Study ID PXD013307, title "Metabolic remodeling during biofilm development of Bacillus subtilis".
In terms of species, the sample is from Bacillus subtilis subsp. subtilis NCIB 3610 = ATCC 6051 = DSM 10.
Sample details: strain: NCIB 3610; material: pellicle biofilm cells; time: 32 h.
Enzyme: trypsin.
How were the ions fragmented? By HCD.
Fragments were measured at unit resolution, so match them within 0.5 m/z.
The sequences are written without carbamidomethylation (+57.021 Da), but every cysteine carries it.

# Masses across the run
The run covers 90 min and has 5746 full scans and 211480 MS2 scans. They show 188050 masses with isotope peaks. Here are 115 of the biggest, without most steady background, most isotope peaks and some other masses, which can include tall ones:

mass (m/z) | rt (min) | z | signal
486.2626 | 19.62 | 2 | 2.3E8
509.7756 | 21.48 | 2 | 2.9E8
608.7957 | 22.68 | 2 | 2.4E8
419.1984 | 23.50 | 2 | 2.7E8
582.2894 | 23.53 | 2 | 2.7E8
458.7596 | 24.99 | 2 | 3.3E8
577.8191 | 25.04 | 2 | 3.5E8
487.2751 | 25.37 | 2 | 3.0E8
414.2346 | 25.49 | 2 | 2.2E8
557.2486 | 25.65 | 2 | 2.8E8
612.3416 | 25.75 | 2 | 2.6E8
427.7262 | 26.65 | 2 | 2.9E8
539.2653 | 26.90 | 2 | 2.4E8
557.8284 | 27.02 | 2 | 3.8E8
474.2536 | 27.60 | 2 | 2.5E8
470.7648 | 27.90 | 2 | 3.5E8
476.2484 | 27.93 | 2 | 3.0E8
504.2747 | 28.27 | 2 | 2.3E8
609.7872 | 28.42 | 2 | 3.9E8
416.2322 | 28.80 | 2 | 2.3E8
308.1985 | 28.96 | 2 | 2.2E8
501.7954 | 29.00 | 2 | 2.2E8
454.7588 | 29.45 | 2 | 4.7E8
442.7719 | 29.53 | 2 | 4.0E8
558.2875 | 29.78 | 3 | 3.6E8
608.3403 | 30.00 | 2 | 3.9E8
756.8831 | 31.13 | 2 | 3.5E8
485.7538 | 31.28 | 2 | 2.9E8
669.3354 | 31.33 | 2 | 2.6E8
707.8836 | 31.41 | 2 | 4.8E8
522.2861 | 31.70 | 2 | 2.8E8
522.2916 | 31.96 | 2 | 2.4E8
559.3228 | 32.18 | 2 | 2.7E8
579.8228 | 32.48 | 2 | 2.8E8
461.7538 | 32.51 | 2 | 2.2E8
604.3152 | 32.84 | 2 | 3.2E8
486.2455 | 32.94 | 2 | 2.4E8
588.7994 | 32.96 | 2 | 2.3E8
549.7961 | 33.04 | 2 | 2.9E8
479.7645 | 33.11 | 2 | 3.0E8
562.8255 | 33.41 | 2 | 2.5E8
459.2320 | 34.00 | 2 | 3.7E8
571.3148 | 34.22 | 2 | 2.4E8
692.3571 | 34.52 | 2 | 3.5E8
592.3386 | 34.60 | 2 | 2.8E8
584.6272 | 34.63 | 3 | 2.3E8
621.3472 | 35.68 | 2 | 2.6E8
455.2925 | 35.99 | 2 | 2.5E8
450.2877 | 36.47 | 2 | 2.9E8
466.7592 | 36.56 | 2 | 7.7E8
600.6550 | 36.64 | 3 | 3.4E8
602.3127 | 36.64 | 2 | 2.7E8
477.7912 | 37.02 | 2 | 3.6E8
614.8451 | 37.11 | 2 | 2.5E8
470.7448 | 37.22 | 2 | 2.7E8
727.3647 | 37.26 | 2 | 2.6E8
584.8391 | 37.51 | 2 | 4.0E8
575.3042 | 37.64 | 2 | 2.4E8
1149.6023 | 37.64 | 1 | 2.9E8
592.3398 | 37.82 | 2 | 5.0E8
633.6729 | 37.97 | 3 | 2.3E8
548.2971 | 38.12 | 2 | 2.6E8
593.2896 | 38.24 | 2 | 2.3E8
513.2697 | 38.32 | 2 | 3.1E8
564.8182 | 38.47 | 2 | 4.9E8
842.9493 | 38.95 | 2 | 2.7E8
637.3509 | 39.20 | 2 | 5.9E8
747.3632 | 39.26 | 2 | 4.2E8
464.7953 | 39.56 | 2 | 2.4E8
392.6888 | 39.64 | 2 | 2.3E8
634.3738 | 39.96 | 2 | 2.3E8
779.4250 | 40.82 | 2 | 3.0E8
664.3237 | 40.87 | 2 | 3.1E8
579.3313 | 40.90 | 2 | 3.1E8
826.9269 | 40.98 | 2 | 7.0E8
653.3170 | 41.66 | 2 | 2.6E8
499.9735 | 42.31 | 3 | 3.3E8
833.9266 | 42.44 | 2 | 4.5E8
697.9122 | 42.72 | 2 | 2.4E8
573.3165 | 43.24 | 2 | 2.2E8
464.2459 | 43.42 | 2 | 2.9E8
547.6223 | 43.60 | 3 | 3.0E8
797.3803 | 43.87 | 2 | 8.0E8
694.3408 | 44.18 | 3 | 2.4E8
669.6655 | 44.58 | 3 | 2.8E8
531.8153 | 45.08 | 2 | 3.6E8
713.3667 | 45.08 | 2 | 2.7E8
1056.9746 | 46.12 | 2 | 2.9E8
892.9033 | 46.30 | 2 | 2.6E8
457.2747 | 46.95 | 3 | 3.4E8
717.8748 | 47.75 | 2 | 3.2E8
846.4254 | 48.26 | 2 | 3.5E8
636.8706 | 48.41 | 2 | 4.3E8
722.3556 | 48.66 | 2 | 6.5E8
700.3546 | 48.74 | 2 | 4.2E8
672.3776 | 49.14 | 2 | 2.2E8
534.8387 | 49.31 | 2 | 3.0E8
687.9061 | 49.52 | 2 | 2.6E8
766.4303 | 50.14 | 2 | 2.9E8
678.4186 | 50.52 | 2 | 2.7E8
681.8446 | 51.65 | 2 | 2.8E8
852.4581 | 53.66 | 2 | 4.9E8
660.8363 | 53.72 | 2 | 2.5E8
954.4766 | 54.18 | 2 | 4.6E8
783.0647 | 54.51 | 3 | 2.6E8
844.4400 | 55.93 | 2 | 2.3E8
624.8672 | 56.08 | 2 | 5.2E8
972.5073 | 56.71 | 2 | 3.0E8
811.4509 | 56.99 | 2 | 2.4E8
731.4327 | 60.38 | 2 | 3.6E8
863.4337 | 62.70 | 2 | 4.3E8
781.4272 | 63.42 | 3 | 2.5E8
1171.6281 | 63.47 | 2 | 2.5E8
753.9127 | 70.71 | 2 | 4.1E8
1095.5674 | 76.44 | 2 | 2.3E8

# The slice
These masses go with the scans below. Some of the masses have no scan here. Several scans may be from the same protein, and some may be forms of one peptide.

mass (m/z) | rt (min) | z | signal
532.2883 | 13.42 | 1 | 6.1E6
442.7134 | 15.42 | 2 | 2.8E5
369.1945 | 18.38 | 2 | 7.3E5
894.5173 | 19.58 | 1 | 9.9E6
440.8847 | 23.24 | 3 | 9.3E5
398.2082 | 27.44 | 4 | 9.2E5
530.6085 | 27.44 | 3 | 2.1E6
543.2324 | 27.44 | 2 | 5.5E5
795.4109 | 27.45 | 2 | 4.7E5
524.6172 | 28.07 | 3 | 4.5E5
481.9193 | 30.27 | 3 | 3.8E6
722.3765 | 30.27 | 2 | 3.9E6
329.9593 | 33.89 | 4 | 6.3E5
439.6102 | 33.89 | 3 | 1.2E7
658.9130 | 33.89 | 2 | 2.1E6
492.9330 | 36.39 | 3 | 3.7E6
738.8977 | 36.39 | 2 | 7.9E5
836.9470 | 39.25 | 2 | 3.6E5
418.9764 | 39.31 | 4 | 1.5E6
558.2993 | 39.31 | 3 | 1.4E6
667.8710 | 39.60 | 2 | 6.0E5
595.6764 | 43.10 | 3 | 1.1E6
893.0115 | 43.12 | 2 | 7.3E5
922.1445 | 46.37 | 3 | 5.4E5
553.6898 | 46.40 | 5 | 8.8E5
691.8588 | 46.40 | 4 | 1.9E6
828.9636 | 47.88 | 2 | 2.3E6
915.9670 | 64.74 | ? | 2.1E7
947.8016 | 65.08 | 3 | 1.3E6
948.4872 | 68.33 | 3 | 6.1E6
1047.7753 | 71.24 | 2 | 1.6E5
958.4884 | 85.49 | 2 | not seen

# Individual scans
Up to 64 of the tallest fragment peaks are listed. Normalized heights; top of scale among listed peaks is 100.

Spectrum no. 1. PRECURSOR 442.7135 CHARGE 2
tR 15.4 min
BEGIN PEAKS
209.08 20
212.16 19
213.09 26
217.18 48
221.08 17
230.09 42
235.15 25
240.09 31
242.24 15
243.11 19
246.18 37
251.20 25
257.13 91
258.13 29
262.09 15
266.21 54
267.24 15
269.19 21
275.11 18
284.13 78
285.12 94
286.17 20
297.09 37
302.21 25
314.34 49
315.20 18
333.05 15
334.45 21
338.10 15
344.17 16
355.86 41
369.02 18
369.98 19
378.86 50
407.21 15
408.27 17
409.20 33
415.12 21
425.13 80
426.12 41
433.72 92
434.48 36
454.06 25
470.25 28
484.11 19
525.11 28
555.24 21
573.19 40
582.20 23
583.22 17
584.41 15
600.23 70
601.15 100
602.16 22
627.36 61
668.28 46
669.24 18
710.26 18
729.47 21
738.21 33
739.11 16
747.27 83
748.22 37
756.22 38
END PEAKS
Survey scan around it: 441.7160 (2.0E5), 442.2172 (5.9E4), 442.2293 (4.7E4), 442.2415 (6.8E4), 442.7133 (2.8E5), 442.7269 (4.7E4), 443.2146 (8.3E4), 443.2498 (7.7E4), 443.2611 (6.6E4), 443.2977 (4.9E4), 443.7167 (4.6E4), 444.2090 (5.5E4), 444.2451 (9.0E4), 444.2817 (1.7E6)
Rank 1: HFANMHK
Confidence: very high
Matched peaks:
ion	m/z
a2	257.13
y2	284.13
b2	285.12
b3-H2O	338.10
y3	415.12
p-H2O^2+	433.72
b4	470.25
y5	600.23
b5	601.15
b5 13C	602.16
b6	738.21
b6 13C	739.11
y6	747.27
y6 13C	748.22

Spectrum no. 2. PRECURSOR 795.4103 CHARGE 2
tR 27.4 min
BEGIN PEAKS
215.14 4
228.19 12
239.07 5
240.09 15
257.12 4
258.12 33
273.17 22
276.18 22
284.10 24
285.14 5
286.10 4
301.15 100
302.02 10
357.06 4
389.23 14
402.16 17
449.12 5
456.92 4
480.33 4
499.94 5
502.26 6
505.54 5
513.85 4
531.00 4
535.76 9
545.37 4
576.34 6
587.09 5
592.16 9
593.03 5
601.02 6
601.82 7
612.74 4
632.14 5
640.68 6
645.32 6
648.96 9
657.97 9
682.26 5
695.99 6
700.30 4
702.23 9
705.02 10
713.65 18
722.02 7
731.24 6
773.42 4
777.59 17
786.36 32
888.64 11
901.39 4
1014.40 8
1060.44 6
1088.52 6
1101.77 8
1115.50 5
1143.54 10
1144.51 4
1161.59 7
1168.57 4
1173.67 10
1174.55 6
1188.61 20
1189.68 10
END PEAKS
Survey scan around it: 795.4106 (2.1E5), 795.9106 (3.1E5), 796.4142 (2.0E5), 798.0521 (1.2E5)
Rank 1: YHTSGRPGMTLLEK
Confidence: very high
Matched peaks:
ion	m/z
y2-H2O	258.12
a2	273.17
y2	276.18
b2-NH3	284.10
b2	301.15
y3	389.23
b3	402.16
y4	502.26
y12^2+	645.32
b12^2+	657.97
b6	702.23
y13-H2O^2+	705.02
y7-H2O	773.42
p-H2O^2+	786.36
y8	888.64
b10	1088.52
y11	1188.61
y11 13C	1189.68

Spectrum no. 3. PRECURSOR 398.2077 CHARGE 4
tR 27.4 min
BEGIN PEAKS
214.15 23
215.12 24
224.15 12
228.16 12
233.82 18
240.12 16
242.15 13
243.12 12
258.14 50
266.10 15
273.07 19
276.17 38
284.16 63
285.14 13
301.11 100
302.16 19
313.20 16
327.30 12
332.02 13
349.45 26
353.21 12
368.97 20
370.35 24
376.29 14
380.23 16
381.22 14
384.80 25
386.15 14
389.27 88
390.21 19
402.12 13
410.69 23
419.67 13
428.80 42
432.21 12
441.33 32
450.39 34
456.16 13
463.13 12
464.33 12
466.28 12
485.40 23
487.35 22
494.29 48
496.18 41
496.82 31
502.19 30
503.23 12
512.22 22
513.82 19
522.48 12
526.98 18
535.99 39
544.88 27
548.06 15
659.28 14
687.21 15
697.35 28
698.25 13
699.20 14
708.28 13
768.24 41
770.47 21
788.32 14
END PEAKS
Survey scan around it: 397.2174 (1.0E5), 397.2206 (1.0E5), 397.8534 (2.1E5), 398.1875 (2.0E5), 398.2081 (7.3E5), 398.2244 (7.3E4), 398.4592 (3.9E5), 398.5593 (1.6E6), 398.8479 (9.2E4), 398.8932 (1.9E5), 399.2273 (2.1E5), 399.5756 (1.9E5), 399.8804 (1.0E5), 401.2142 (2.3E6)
Same neutral mass as scan 2, at another charge and at about the same time. The peaks in common include scan 2's b2, b3, y2, y3 and y4.
Rank 1: YHTSGRPGMTLLEK
Confidence: very high
Matched peaks:
ion	m/z
y2	276.17
b2	301.11
y3	389.27
y3 13C	390.21
b3	402.12
b8^2+	428.80
b9^2+	494.29
y4	502.19
y4 13C	503.23
b10^2+	544.88

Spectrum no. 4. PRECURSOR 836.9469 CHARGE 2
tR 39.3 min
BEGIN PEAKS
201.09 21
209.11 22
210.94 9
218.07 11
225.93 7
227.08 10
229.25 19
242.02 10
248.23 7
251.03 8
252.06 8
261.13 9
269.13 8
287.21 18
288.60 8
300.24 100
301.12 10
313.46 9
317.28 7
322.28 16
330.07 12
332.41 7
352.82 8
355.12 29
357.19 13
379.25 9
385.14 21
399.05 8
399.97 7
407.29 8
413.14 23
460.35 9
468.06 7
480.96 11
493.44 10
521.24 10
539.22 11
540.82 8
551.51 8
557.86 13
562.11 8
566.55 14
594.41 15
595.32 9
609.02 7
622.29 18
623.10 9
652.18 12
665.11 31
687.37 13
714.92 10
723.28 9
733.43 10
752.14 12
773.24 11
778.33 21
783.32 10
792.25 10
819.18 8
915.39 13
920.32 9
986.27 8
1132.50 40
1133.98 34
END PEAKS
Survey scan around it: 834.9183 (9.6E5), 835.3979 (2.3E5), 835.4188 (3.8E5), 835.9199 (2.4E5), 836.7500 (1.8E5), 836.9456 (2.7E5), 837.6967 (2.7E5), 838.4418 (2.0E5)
Rank 1: AIDIQPDHMLALHAK
Confidence: very high
Matched peaks:
ion	m/z
y2-NH3	201.09
y2	218.07
b3	300.24
y3	355.12
a4	385.14
b4	413.14
y5-H2O	521.24
y5	539.22
y12^2+	687.37
y7	783.32
y8	920.32
y10	1132.50

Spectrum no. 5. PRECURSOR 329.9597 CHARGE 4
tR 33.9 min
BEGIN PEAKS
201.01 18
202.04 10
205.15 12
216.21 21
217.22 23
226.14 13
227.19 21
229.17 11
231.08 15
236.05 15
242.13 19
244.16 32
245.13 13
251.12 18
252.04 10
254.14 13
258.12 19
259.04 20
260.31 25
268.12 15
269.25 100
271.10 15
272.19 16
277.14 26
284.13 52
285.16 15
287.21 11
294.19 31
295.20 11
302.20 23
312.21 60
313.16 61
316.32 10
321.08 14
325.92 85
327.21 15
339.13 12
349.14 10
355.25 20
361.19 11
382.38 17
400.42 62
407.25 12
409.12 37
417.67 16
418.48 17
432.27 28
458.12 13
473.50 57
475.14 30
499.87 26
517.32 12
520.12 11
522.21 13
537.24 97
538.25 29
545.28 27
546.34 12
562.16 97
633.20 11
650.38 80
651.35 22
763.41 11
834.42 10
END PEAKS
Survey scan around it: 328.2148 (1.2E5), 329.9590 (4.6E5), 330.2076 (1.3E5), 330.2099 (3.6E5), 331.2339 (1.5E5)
Rank 1: LGIAQAILHRPK
Confidence: very high
Matched peaks:
ion	m/z
y2-H2O	226.14
y2	244.16
b3	284.13
a4	327.21
b4	355.25
y6^2+	382.38
y3	400.42
y7^2+	417.67
y9^2+	517.32
y4 or b10^2+	537.24
y5	650.38
y5 13C	651.35
y6 or b8-NH3	763.41
y7	834.42

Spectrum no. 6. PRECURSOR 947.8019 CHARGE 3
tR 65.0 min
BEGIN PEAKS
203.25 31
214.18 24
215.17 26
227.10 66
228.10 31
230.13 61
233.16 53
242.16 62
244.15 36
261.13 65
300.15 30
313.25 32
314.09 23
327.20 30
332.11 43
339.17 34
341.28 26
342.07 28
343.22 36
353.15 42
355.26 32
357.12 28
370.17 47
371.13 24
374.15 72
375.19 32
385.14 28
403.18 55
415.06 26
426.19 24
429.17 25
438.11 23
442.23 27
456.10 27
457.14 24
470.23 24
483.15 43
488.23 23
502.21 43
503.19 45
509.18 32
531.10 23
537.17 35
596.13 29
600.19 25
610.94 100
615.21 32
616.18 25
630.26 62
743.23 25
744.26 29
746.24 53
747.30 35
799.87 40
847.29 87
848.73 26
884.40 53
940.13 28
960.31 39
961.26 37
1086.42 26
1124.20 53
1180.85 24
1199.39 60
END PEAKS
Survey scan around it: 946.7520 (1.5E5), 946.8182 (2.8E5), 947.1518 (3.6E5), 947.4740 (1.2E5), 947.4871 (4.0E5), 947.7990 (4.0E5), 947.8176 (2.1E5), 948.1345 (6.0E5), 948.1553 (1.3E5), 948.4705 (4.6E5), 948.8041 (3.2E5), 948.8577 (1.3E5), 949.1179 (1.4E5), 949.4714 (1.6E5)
Rank 1: AMEAVGAIVENPEFYPYLTGWENLK
Confidence: very high
Matched peaks:
ion	m/z
y2-H2O	242.16
b3	332.11
y3-NH3	357.12
y3	374.15
b4-H2O	385.14
b4	403.18
b5	502.21
y4	503.19
a6	531.10
y10^2+	610.94
b7	630.26
b8	743.23
y6	746.24
y7	847.29
y8	960.31

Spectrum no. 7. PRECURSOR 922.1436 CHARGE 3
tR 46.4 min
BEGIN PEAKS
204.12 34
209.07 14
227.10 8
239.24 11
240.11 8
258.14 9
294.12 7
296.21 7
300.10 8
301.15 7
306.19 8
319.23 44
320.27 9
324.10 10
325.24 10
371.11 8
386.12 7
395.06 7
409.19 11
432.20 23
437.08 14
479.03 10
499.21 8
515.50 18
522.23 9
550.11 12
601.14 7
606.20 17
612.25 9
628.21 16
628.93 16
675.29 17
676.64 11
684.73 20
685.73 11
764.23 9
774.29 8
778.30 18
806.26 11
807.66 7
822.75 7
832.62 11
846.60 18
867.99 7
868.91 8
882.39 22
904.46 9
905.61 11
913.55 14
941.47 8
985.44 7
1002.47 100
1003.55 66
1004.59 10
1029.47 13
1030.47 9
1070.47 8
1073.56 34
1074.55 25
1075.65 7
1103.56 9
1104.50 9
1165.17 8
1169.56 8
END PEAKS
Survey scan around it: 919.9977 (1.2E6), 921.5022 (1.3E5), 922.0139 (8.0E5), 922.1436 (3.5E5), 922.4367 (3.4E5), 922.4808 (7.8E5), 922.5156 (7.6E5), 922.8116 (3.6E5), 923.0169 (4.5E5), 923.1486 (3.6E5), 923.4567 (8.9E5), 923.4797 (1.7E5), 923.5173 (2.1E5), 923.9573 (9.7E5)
Rank 1: MPAHLLDHNPELWHAPVGAYLVQR
Confidence: very high
Matched peaks:
ion	m/z
y4^2+	258.14
b3	300.10
b4	437.08
b9^2+ or y4	515.50
a5	522.23
b5	550.11
b11^2+	628.21
b12^2+	684.73
b7	778.30
y7	806.26
y21^3+	822.75
b14^2+	846.60
y15^2+	868.91
b15^2+	882.39
y8	905.61
y9	1002.47
y9 13C	1003.55
b9	1029.47
b9 13C	1030.47
y10	1073.56
y10 13C	1074.55

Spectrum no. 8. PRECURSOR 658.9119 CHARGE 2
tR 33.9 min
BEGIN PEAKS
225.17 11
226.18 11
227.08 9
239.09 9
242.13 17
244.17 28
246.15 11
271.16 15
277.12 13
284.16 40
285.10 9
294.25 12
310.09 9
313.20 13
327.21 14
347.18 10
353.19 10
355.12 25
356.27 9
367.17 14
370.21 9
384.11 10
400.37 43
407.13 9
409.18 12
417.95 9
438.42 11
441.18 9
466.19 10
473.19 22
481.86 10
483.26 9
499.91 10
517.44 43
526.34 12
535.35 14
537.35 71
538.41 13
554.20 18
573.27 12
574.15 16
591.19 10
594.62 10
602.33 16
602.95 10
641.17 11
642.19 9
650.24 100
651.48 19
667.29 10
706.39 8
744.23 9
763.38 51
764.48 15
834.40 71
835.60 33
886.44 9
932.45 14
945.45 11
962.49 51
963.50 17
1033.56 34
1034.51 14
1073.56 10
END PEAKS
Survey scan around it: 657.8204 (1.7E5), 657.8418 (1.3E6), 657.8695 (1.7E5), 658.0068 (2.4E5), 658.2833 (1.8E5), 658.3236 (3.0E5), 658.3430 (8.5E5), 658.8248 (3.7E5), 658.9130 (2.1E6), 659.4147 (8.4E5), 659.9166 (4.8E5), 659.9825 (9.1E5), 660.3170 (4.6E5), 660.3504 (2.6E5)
The same neutral mass as scan 5, at another charge and at about the same time. Shared peaks include scan 5's b3, b4, y2, y3, y7 and y9^2+.
Rank 1: LGIAQAILHRPK
Confidence: very high
Matched peaks:
ion	m/z
y2	244.17
b3	284.16
a4	327.21
b4	355.12
y3	400.37
b5-NH3	466.19
y8^2+	481.86
b5	483.26
y9^2+	517.44
y4 or b10^2+	537.35
b6	554.20
y11^2+	602.33
b7	667.29
y6	763.38
y6 13C	764.48
y7	834.40
y7 13C	835.60
y8-NH3	945.45
y8	962.49
y8 13C	963.50
y9	1033.56
y9 13C	1034.51
b10	1073.56

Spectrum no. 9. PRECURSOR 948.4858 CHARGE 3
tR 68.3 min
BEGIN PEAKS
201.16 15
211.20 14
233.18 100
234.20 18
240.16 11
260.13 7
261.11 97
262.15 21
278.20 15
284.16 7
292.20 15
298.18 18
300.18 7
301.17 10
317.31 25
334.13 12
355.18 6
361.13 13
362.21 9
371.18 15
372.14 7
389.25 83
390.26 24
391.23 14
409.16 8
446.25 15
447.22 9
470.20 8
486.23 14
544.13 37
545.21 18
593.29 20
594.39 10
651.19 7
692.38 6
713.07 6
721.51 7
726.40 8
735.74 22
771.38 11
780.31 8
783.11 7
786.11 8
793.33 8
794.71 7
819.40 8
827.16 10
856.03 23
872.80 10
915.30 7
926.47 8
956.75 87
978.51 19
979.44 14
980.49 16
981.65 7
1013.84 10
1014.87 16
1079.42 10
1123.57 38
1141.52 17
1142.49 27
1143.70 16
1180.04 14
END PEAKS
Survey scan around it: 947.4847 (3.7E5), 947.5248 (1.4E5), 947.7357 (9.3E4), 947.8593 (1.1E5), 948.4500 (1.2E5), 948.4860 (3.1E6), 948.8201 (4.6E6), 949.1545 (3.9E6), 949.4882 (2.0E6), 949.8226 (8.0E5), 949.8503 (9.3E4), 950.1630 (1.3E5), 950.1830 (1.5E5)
Rank 1: SLVGQDLNVFSITPYTQSLEDEFIK
Confidence: very high
Matched peaks:
ion	m/z
b2	201.16
y2	260.13
b3	300.18
y3-H2O	389.25
y3-H2O 13C	390.26
y5	651.19
y12-H2O^2+	726.40
y12^2+	735.74
y6	780.31
y13^2+	786.11
b9	926.47
y8	980.49
y8 13C	981.65
b11-H2O	1142.49
y20^2+	1180.04

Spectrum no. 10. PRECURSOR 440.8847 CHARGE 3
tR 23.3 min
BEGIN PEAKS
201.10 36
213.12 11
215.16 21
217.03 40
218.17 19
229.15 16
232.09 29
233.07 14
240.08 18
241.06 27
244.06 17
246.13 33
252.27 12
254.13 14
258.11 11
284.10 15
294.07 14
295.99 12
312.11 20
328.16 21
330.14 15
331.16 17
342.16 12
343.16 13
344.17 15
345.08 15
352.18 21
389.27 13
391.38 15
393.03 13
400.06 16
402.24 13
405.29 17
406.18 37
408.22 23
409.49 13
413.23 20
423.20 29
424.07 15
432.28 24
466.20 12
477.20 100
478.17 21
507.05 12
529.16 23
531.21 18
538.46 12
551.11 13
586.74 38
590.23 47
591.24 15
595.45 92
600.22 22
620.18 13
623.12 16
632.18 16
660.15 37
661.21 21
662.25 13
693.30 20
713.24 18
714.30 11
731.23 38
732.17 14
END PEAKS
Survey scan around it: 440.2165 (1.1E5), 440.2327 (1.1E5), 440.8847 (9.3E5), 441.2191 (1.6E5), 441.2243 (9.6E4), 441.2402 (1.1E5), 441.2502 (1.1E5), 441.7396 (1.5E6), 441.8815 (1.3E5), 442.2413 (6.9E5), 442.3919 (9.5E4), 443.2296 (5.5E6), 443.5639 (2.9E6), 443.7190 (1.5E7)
Rank 1: MNREEALACVK
Confidence: very high
Matched peaks:
ion	m/z
y2	246.13
y3	406.18
y4	477.20
y4 13C	478.17
b4	531.21
y9^2+ or b9^2+	538.46
y5	590.23
y5 13C	591.24
y10^2+	595.45
b5	660.15
b6	731.23
b6 13C	732.17

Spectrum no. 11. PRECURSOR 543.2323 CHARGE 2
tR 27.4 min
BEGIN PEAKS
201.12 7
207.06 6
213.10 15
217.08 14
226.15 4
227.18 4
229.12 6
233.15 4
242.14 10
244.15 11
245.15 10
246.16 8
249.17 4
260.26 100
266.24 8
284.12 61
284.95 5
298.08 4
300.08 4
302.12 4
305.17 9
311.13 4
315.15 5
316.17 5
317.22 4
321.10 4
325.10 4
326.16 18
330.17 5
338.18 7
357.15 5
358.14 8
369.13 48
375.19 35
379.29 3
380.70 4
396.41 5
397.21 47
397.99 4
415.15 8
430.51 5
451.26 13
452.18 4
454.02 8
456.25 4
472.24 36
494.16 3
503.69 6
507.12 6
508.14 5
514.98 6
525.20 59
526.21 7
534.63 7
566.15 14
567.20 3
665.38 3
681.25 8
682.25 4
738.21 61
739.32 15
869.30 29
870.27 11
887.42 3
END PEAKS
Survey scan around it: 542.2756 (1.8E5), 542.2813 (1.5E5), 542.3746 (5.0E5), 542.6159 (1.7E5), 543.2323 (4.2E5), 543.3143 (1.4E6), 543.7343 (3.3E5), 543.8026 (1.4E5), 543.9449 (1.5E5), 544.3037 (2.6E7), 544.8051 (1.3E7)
Rank 1: DTMGDDIYR
Confidence: very high
Matched peaks:
ion	m/z
b2	217.08
y4^2+	284.12
y2-NH3	321.10
b3-H2O	330.17
y2	338.18
y3	451.26
y3 13C	452.18
y4	566.15
y4 13C	567.20
y5	681.25
y5 13C	682.25
y6	738.21
y6 13C	739.32
y7	869.30
y7 13C	870.27

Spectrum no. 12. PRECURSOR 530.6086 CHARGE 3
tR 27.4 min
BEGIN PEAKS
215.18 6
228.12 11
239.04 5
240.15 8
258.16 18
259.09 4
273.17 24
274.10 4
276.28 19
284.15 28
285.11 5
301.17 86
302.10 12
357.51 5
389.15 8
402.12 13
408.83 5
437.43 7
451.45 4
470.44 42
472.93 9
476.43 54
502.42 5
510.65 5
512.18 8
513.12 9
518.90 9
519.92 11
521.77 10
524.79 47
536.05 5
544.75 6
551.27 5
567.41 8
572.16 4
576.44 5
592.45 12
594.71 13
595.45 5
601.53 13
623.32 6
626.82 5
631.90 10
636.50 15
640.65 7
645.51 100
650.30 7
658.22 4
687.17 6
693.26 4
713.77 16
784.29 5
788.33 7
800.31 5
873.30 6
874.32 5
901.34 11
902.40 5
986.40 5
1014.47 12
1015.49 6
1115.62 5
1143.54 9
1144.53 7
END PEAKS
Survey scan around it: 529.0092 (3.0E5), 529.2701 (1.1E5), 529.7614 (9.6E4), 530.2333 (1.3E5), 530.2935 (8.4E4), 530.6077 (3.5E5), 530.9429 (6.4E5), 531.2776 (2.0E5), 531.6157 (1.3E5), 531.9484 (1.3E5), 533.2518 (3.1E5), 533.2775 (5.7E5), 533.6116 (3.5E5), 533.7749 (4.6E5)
Same neutral mass as scan 2, at another charge and at about the same time. Recurring here: scan 2's b2, b3, y2, y3, y4 and y12^2+.
Rank 1: YHTSGRPGMTLLEK
Confidence: very high
Matched peaks:
ion	m/z
y2-H2O	258.16
a2	273.17
y2	276.28
b2	301.17
y3	389.15
b3	402.12
y13-H2O^3+	470.44
y13^3+	476.43
y4	502.42
p-H2O^3+	524.79
b10^2+	544.75
y10^2+	551.27
b11-H2O^2+	592.45
y11^2+	594.71
b11^2+	601.53
y12-H2O^2+	636.50
y12^2+	645.51

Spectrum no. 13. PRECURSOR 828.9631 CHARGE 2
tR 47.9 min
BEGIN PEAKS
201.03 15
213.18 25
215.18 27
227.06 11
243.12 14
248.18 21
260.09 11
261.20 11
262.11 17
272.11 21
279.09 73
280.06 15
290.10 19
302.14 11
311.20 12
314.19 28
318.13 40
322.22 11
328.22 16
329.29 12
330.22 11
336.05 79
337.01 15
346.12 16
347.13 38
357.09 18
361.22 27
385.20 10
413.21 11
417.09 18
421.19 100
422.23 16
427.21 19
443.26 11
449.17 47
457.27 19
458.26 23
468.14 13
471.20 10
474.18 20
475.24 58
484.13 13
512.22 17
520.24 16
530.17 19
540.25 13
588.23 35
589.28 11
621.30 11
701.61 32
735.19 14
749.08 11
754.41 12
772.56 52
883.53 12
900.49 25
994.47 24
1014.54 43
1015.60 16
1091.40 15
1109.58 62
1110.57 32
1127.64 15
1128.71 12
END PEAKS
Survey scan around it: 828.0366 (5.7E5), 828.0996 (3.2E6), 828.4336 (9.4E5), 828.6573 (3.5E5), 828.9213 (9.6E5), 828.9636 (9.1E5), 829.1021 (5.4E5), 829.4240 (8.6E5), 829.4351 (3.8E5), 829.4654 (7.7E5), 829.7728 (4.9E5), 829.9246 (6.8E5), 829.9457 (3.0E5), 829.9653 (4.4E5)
Rank 1: LAETDLNQALIQSIK
Confidence: very high
Matched peaks:
ion	m/z
y2-NH3	243.12
y2	260.09
b3	314.19
y3	347.13
y4-H2O	457.27
y4-NH3	458.26
y4	475.24
b5-H2O	512.22
b5	530.17
y5	588.23
y5 13C	589.28
y7-H2O	754.41
y7 or y14^2+	772.56
y8	900.49
y9	1014.54
y9 13C	1015.60
y10	1127.64
y10 13C	1128.71

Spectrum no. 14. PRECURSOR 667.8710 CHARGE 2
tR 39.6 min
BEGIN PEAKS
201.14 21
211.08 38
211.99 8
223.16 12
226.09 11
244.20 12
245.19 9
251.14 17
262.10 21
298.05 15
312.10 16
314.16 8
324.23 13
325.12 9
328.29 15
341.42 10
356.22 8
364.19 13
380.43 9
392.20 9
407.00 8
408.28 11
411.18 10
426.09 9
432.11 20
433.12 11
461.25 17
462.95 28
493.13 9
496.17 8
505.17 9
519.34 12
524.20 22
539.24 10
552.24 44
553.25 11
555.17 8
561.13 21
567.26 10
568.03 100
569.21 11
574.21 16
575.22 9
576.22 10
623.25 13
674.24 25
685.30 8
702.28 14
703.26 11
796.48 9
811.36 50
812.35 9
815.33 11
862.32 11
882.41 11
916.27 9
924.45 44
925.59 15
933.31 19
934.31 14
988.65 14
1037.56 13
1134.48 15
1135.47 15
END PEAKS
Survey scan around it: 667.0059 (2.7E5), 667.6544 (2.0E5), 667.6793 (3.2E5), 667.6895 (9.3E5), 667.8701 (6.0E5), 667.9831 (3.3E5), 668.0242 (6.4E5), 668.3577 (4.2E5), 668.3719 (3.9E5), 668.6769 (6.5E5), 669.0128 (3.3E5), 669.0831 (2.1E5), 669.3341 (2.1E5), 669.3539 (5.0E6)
Rank 1: AEPILHIEGLDK
Confidence: very high
Matched peaks:
ion	m/z
b2	201.14
y2	262.10
b3	298.05
b4	411.18
y4	432.11
a5	496.17
y9^2+	519.34
b5	524.20
y5	561.13
y10^2+	568.03
y6	674.24
y7	811.36
y7 13C	812.35
y8	924.45
y8 13C	925.59
y9	1037.56
y10	1134.48

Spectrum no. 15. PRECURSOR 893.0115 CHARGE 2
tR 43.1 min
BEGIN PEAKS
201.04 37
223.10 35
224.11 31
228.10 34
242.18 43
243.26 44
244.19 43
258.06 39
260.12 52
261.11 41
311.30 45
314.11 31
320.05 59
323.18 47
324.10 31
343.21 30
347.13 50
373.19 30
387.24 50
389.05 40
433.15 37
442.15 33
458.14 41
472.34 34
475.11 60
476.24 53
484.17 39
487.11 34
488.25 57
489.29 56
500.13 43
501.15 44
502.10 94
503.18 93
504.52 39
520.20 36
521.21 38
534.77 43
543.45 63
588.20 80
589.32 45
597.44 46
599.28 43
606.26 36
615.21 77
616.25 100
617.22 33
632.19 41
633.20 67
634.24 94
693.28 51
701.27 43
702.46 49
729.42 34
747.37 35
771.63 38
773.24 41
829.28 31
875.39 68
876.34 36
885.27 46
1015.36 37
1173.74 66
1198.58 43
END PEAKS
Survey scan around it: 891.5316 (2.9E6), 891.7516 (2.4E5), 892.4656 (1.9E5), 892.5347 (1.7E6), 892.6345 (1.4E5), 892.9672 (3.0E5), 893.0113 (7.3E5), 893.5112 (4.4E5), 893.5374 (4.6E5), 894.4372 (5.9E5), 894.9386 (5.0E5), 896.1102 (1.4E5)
Compared with scan 13, this peptide measures about 128.10 Da heavier. The peaks in common include scan 13's y2, y3, y4 and y5. Moved by the same mass: scan 13's b3 to 442.15 (b4 here).
Rank 1: KLAETDLNQALIQSIK
Confidence: very high
Matched peaks:
ion	m/z
b2	242.18
y2	260.12
y3	347.13
b4	442.15
y4	475.11
y5	588.20
y6	701.27
b8	885.27

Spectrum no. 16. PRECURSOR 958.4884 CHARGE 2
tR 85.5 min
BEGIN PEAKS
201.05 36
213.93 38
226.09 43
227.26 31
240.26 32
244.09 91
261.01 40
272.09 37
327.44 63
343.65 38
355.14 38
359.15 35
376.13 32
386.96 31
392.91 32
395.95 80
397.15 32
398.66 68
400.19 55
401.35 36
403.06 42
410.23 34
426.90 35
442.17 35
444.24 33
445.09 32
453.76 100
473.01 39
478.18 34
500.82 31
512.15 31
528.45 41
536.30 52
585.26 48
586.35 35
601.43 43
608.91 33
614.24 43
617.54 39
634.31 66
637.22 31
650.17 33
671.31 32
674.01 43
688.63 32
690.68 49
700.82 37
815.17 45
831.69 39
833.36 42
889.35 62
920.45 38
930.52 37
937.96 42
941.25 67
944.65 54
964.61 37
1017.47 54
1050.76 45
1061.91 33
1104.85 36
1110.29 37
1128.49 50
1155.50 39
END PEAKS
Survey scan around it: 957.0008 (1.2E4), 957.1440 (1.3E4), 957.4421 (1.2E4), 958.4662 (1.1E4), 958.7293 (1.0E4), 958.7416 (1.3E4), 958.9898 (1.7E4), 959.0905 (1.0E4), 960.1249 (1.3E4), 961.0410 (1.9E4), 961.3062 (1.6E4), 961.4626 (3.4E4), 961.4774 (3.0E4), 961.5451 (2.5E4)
Rank 1: no reliable match

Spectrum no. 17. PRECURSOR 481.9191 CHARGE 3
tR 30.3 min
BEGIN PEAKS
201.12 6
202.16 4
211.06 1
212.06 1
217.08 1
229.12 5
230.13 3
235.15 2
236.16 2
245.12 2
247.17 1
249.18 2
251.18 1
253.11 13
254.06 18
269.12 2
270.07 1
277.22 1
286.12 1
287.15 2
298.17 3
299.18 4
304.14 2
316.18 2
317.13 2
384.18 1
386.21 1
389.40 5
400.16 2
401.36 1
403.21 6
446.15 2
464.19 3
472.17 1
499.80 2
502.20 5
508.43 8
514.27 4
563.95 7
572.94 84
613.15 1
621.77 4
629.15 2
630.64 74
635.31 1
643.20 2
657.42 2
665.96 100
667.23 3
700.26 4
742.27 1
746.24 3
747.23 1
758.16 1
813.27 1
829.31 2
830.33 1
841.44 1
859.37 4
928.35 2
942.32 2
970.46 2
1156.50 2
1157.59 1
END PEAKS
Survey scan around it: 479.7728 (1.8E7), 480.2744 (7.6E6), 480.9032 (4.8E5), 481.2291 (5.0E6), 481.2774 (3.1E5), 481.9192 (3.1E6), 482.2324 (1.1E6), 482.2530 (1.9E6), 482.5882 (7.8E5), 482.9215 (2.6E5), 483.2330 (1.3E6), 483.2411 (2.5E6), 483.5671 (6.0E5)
Rank 1: IADERLDEVVER
Confidence: very high
Matched peaks:
ion	m/z
y2	304.14
y3	403.21
y4	502.20
y8^2+	508.43
y9^2+	572.94
y10^2+	630.64
y11^2+	665.96
y6	746.24
y6 13C	747.23
y7	859.37

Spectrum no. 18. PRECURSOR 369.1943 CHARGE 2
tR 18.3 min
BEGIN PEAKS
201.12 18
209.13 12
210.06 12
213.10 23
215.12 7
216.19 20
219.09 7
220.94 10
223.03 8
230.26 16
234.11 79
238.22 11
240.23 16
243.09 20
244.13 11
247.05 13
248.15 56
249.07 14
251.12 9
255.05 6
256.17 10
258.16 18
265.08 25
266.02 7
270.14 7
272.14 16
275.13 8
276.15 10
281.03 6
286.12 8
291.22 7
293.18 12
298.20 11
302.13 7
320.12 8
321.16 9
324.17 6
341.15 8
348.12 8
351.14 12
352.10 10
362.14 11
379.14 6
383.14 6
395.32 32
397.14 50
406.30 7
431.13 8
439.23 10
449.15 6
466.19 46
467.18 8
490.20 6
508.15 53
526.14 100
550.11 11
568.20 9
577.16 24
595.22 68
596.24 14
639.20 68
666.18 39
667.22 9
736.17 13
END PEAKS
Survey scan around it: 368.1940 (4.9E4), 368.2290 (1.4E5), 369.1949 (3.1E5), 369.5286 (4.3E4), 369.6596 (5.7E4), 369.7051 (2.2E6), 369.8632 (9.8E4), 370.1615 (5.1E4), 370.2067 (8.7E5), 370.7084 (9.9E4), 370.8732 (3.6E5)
Rank 1: AAEAFTK
Confidence: moderate
Matched peaks:
ion	m/z
y4^2+	234.11
y2	248.15
b3	272.14
y5^2+	298.20
y3	395.32
y4-NH3	449.15
y4	466.19
y4 13C	467.18
b5	490.20
y5	595.22
y5 13C	596.24
y6	666.18
y6 13C	667.22

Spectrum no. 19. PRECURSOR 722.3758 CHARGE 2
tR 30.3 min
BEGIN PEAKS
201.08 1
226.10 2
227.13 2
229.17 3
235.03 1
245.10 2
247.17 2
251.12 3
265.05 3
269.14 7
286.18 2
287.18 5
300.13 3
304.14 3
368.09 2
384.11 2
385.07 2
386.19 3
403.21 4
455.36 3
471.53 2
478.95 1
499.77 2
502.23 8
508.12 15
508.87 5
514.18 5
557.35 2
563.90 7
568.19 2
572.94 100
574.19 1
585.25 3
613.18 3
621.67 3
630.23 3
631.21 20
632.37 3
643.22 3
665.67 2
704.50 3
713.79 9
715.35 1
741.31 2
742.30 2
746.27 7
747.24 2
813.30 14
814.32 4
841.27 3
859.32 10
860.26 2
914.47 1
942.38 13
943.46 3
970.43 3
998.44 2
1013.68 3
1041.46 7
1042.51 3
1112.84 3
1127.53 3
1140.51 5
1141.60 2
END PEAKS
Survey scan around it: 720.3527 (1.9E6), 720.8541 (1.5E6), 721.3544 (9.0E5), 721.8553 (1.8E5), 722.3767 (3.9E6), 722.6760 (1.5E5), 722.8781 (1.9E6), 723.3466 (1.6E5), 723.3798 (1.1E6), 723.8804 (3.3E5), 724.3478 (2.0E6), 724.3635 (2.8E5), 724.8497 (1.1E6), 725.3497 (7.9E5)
Same neutral mass as scan 17, in a different charge state and at about the same time. Shared peaks include that scan's y2, y3, y4, y6, y7, y8^2+, y9^2+ and y10^2+.
Rank 1: IADERLDEVVER
Confidence: very high
Matched peaks:
ion	m/z
y2-H2O	286.18
b3	300.13
y2	304.14
y3-NH3	386.19
y3	403.21
y4	502.23
y8^2+	508.12
b5-NH3	568.19
y9^2+	572.94
b5	585.25
y5-H2O	613.18
y10^2+	630.23
y5	631.21
y5 13C	632.37
y6	746.27
y6 13C	747.24
b7	813.30
b7 13C	814.32
y7	859.32
y7 13C	860.26
b8	942.38
b8 13C	943.46
y8-NH3	998.44
b9	1041.46
b9 13C	1042.51
y9-NH3	1127.53
b10	1140.51
b10 13C	1141.60

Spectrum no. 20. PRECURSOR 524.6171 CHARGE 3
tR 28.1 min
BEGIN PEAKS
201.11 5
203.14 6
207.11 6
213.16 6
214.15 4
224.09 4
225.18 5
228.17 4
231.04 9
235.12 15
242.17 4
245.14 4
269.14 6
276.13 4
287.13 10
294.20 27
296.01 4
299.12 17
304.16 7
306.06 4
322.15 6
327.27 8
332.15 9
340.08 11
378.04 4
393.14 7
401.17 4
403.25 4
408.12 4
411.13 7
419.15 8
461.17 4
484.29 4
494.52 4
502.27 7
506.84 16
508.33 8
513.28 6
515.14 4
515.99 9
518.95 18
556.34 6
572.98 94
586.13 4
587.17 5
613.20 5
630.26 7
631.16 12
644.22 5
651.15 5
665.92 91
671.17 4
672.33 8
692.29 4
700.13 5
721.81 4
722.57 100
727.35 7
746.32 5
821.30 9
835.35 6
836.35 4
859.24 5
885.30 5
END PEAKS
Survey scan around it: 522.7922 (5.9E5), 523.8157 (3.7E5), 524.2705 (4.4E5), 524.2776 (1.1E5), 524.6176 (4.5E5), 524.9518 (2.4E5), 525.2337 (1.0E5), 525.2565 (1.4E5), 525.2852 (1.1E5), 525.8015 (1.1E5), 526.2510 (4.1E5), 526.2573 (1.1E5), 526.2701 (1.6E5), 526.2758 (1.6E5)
Relative to scan 19, the neutral mass is about 128.09 Da heavier. Recurring here: that scan's y2, y3, y4, y5, y6, y8^2+ and y9^2+.
Rank 1: KIADERLDEVVER
Confidence: very high
Matched peaks:
ion	m/z
b2	242.17
y2-NH3	287.13
y2	304.16
y3	403.25
y4-H2O	484.29
y4	502.27
y8^2+	508.33
p-H2O^3+	518.95
y9^2+	572.98
y5	631.16
y11^2+	665.92
y12^2+	722.57
y6	746.32

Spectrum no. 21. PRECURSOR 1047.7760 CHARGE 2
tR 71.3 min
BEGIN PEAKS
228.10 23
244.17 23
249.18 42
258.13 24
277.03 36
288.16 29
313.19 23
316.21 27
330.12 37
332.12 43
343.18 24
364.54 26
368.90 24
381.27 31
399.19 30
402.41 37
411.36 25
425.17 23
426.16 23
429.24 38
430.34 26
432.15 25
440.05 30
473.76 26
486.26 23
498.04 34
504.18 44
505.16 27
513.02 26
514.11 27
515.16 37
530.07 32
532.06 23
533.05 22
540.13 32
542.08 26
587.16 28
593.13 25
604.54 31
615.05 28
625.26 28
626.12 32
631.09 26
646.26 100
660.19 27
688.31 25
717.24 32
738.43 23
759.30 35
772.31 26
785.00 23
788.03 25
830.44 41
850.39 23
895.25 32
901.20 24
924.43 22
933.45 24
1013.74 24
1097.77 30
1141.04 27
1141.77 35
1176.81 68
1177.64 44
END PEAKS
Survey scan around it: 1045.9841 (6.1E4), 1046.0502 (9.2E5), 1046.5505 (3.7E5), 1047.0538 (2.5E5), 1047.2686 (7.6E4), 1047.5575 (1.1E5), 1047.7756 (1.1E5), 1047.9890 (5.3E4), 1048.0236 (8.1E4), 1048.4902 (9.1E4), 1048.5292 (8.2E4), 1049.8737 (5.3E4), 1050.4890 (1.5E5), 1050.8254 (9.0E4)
Rank 1: no confident match

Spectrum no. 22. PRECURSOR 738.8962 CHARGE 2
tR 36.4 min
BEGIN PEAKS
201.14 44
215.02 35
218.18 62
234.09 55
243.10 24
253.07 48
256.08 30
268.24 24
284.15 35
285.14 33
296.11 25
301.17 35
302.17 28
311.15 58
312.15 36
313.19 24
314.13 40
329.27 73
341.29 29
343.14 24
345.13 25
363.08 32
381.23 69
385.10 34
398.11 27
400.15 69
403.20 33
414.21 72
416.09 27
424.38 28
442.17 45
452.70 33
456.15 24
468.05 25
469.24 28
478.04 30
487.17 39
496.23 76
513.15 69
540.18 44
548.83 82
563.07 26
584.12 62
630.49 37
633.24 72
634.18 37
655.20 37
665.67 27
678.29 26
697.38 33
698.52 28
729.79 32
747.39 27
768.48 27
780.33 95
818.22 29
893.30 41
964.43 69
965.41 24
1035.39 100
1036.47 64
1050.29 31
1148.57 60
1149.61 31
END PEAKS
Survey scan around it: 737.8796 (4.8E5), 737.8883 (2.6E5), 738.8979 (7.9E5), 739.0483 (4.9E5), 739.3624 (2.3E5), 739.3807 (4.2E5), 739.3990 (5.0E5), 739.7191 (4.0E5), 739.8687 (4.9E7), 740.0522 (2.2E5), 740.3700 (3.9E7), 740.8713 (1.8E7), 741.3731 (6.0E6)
Rank 1: KAEIAAIFHDYAK
Confidence: very high
Matched peaks:
ion	m/z
y2	218.18
a3	301.17
b3-H2O	311.15
b3	329.27
y3-H2O	363.08
y3	381.23
b4-H2O	424.38
b4	442.17
y4-H2O	478.04
y4	496.23
b5	513.15
b6	584.12
y5	633.24
y5 13C	634.18
b7	697.38
p-H2O^2+	729.79
y6	780.33
y7	893.30
y8	964.43
y8 13C	965.41
y9	1035.39
y9 13C	1036.47
y10	1148.57
y10 13C	1149.61

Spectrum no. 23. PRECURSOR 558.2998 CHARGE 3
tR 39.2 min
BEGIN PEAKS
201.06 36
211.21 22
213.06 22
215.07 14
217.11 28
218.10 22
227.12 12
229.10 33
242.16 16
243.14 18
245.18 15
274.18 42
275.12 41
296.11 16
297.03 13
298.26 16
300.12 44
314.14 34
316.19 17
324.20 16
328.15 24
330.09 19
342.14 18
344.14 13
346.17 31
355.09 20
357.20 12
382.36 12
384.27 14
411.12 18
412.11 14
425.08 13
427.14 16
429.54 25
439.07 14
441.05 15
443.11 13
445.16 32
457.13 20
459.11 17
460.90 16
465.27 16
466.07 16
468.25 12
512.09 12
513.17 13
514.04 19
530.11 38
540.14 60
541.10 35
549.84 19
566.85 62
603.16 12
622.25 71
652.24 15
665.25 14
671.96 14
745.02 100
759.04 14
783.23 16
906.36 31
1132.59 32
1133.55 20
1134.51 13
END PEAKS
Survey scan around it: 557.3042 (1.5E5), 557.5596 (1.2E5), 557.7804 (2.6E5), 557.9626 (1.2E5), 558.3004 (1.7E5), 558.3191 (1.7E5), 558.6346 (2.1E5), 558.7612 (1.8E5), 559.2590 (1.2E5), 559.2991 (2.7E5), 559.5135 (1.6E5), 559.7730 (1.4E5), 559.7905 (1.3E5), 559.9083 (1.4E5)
The same neutral mass as scan 4, at another charge and at about the same time. Recurring here: that scan's b3, y2, y3 and y10.
Rank 1: AIDIQPDHMLALHAK
Confidence: very high
Matched peaks:
ion	m/z
y2-NH3	201.06
y2	218.10
b3	300.12
y9^3+	346.17
y3	355.09
y8^2+	460.90
y4	468.25
y10^2+	566.85
b11^2+	603.16
y6	652.24
y13^2+	745.02
y10	1132.59
y10 13C	1133.55

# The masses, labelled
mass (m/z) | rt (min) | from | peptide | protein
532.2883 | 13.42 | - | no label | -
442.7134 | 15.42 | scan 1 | HFANMHK | ydbJ
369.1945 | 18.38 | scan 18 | AAEAFTK (uncertain) | yrrB, if the peptide is right
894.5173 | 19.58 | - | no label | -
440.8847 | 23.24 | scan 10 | MNREEALACVK | yqeK
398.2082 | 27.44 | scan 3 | YHTSGRPGMTLLEK | yqeK
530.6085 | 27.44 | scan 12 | YHTSGRPGMTLLEK | yqeK
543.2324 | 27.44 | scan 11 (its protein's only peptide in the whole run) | DTMGDDIYR | yhcC (rests on one peptide)
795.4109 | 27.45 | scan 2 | YHTSGRPGMTLLEK | yqeK
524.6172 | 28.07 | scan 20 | KIADERLDEVVER | ydbJ
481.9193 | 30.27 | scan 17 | IADERLDEVVER | ydbJ
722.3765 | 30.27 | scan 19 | IADERLDEVVER | ydbJ
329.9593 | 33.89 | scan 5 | LGIAQAILHRPK | ydbJ
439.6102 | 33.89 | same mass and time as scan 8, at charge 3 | LGIAQAILHRPK | ydbJ
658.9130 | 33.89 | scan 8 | LGIAQAILHRPK | ydbJ
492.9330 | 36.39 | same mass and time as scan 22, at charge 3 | KAEIAAIFHDYAK | yqeK
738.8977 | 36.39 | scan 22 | KAEIAAIFHDYAK | yqeK
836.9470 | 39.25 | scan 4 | AIDIQPDHMLALHAK | yrrB
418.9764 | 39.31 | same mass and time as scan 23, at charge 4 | AIDIQPDHMLALHAK | yrrB
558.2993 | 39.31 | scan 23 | AIDIQPDHMLALHAK | yrrB
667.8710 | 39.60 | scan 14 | AEPILHIEGLDK | ydbJ
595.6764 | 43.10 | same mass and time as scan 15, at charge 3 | KLAETDLNQALIQSIK | yqeK
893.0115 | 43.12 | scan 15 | KLAETDLNQALIQSIK | yqeK
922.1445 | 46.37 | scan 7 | MPAHLLDHNPELWHAPVGAYLVQR | yqeK
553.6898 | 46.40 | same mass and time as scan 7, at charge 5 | MPAHLLDHNPELWHAPVGAYLVQR | yqeK
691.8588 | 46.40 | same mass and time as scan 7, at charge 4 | MPAHLLDHNPELWHAPVGAYLVQR | yqeK
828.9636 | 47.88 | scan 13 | LAETDLNQALIQSIK | yqeK
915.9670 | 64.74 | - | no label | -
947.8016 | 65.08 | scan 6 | AMEAVGAIVENPEFYPYLTGWENLK | ydbJ
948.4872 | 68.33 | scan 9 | SLVGQDLNVFSITPYTQSLEDEFIK | ydbJ
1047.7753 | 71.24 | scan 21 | no label | -
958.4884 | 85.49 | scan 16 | no label | -

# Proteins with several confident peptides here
- Scans 1, 5, 6, 8, 9, 14, 17, 19 and 20: 7 peptides of Uncharacterized ABC transporter ATP-binding protein YdbJ (ydbJ, P96605). These scans cover residues 2-13, 76-120, 142-153 and 271-295 of its 308 residues.
- Scans 2, 3, 7, 10, 12, 13, 15 and 22: 6 peptides of Bis(5'-nucleosyl)-tetraphosphatase, symmetrical (yqeK, P54456). These scans cover residues 1-11, 42-54, 70-93, 108-121 and 143-158 of its 186 residues.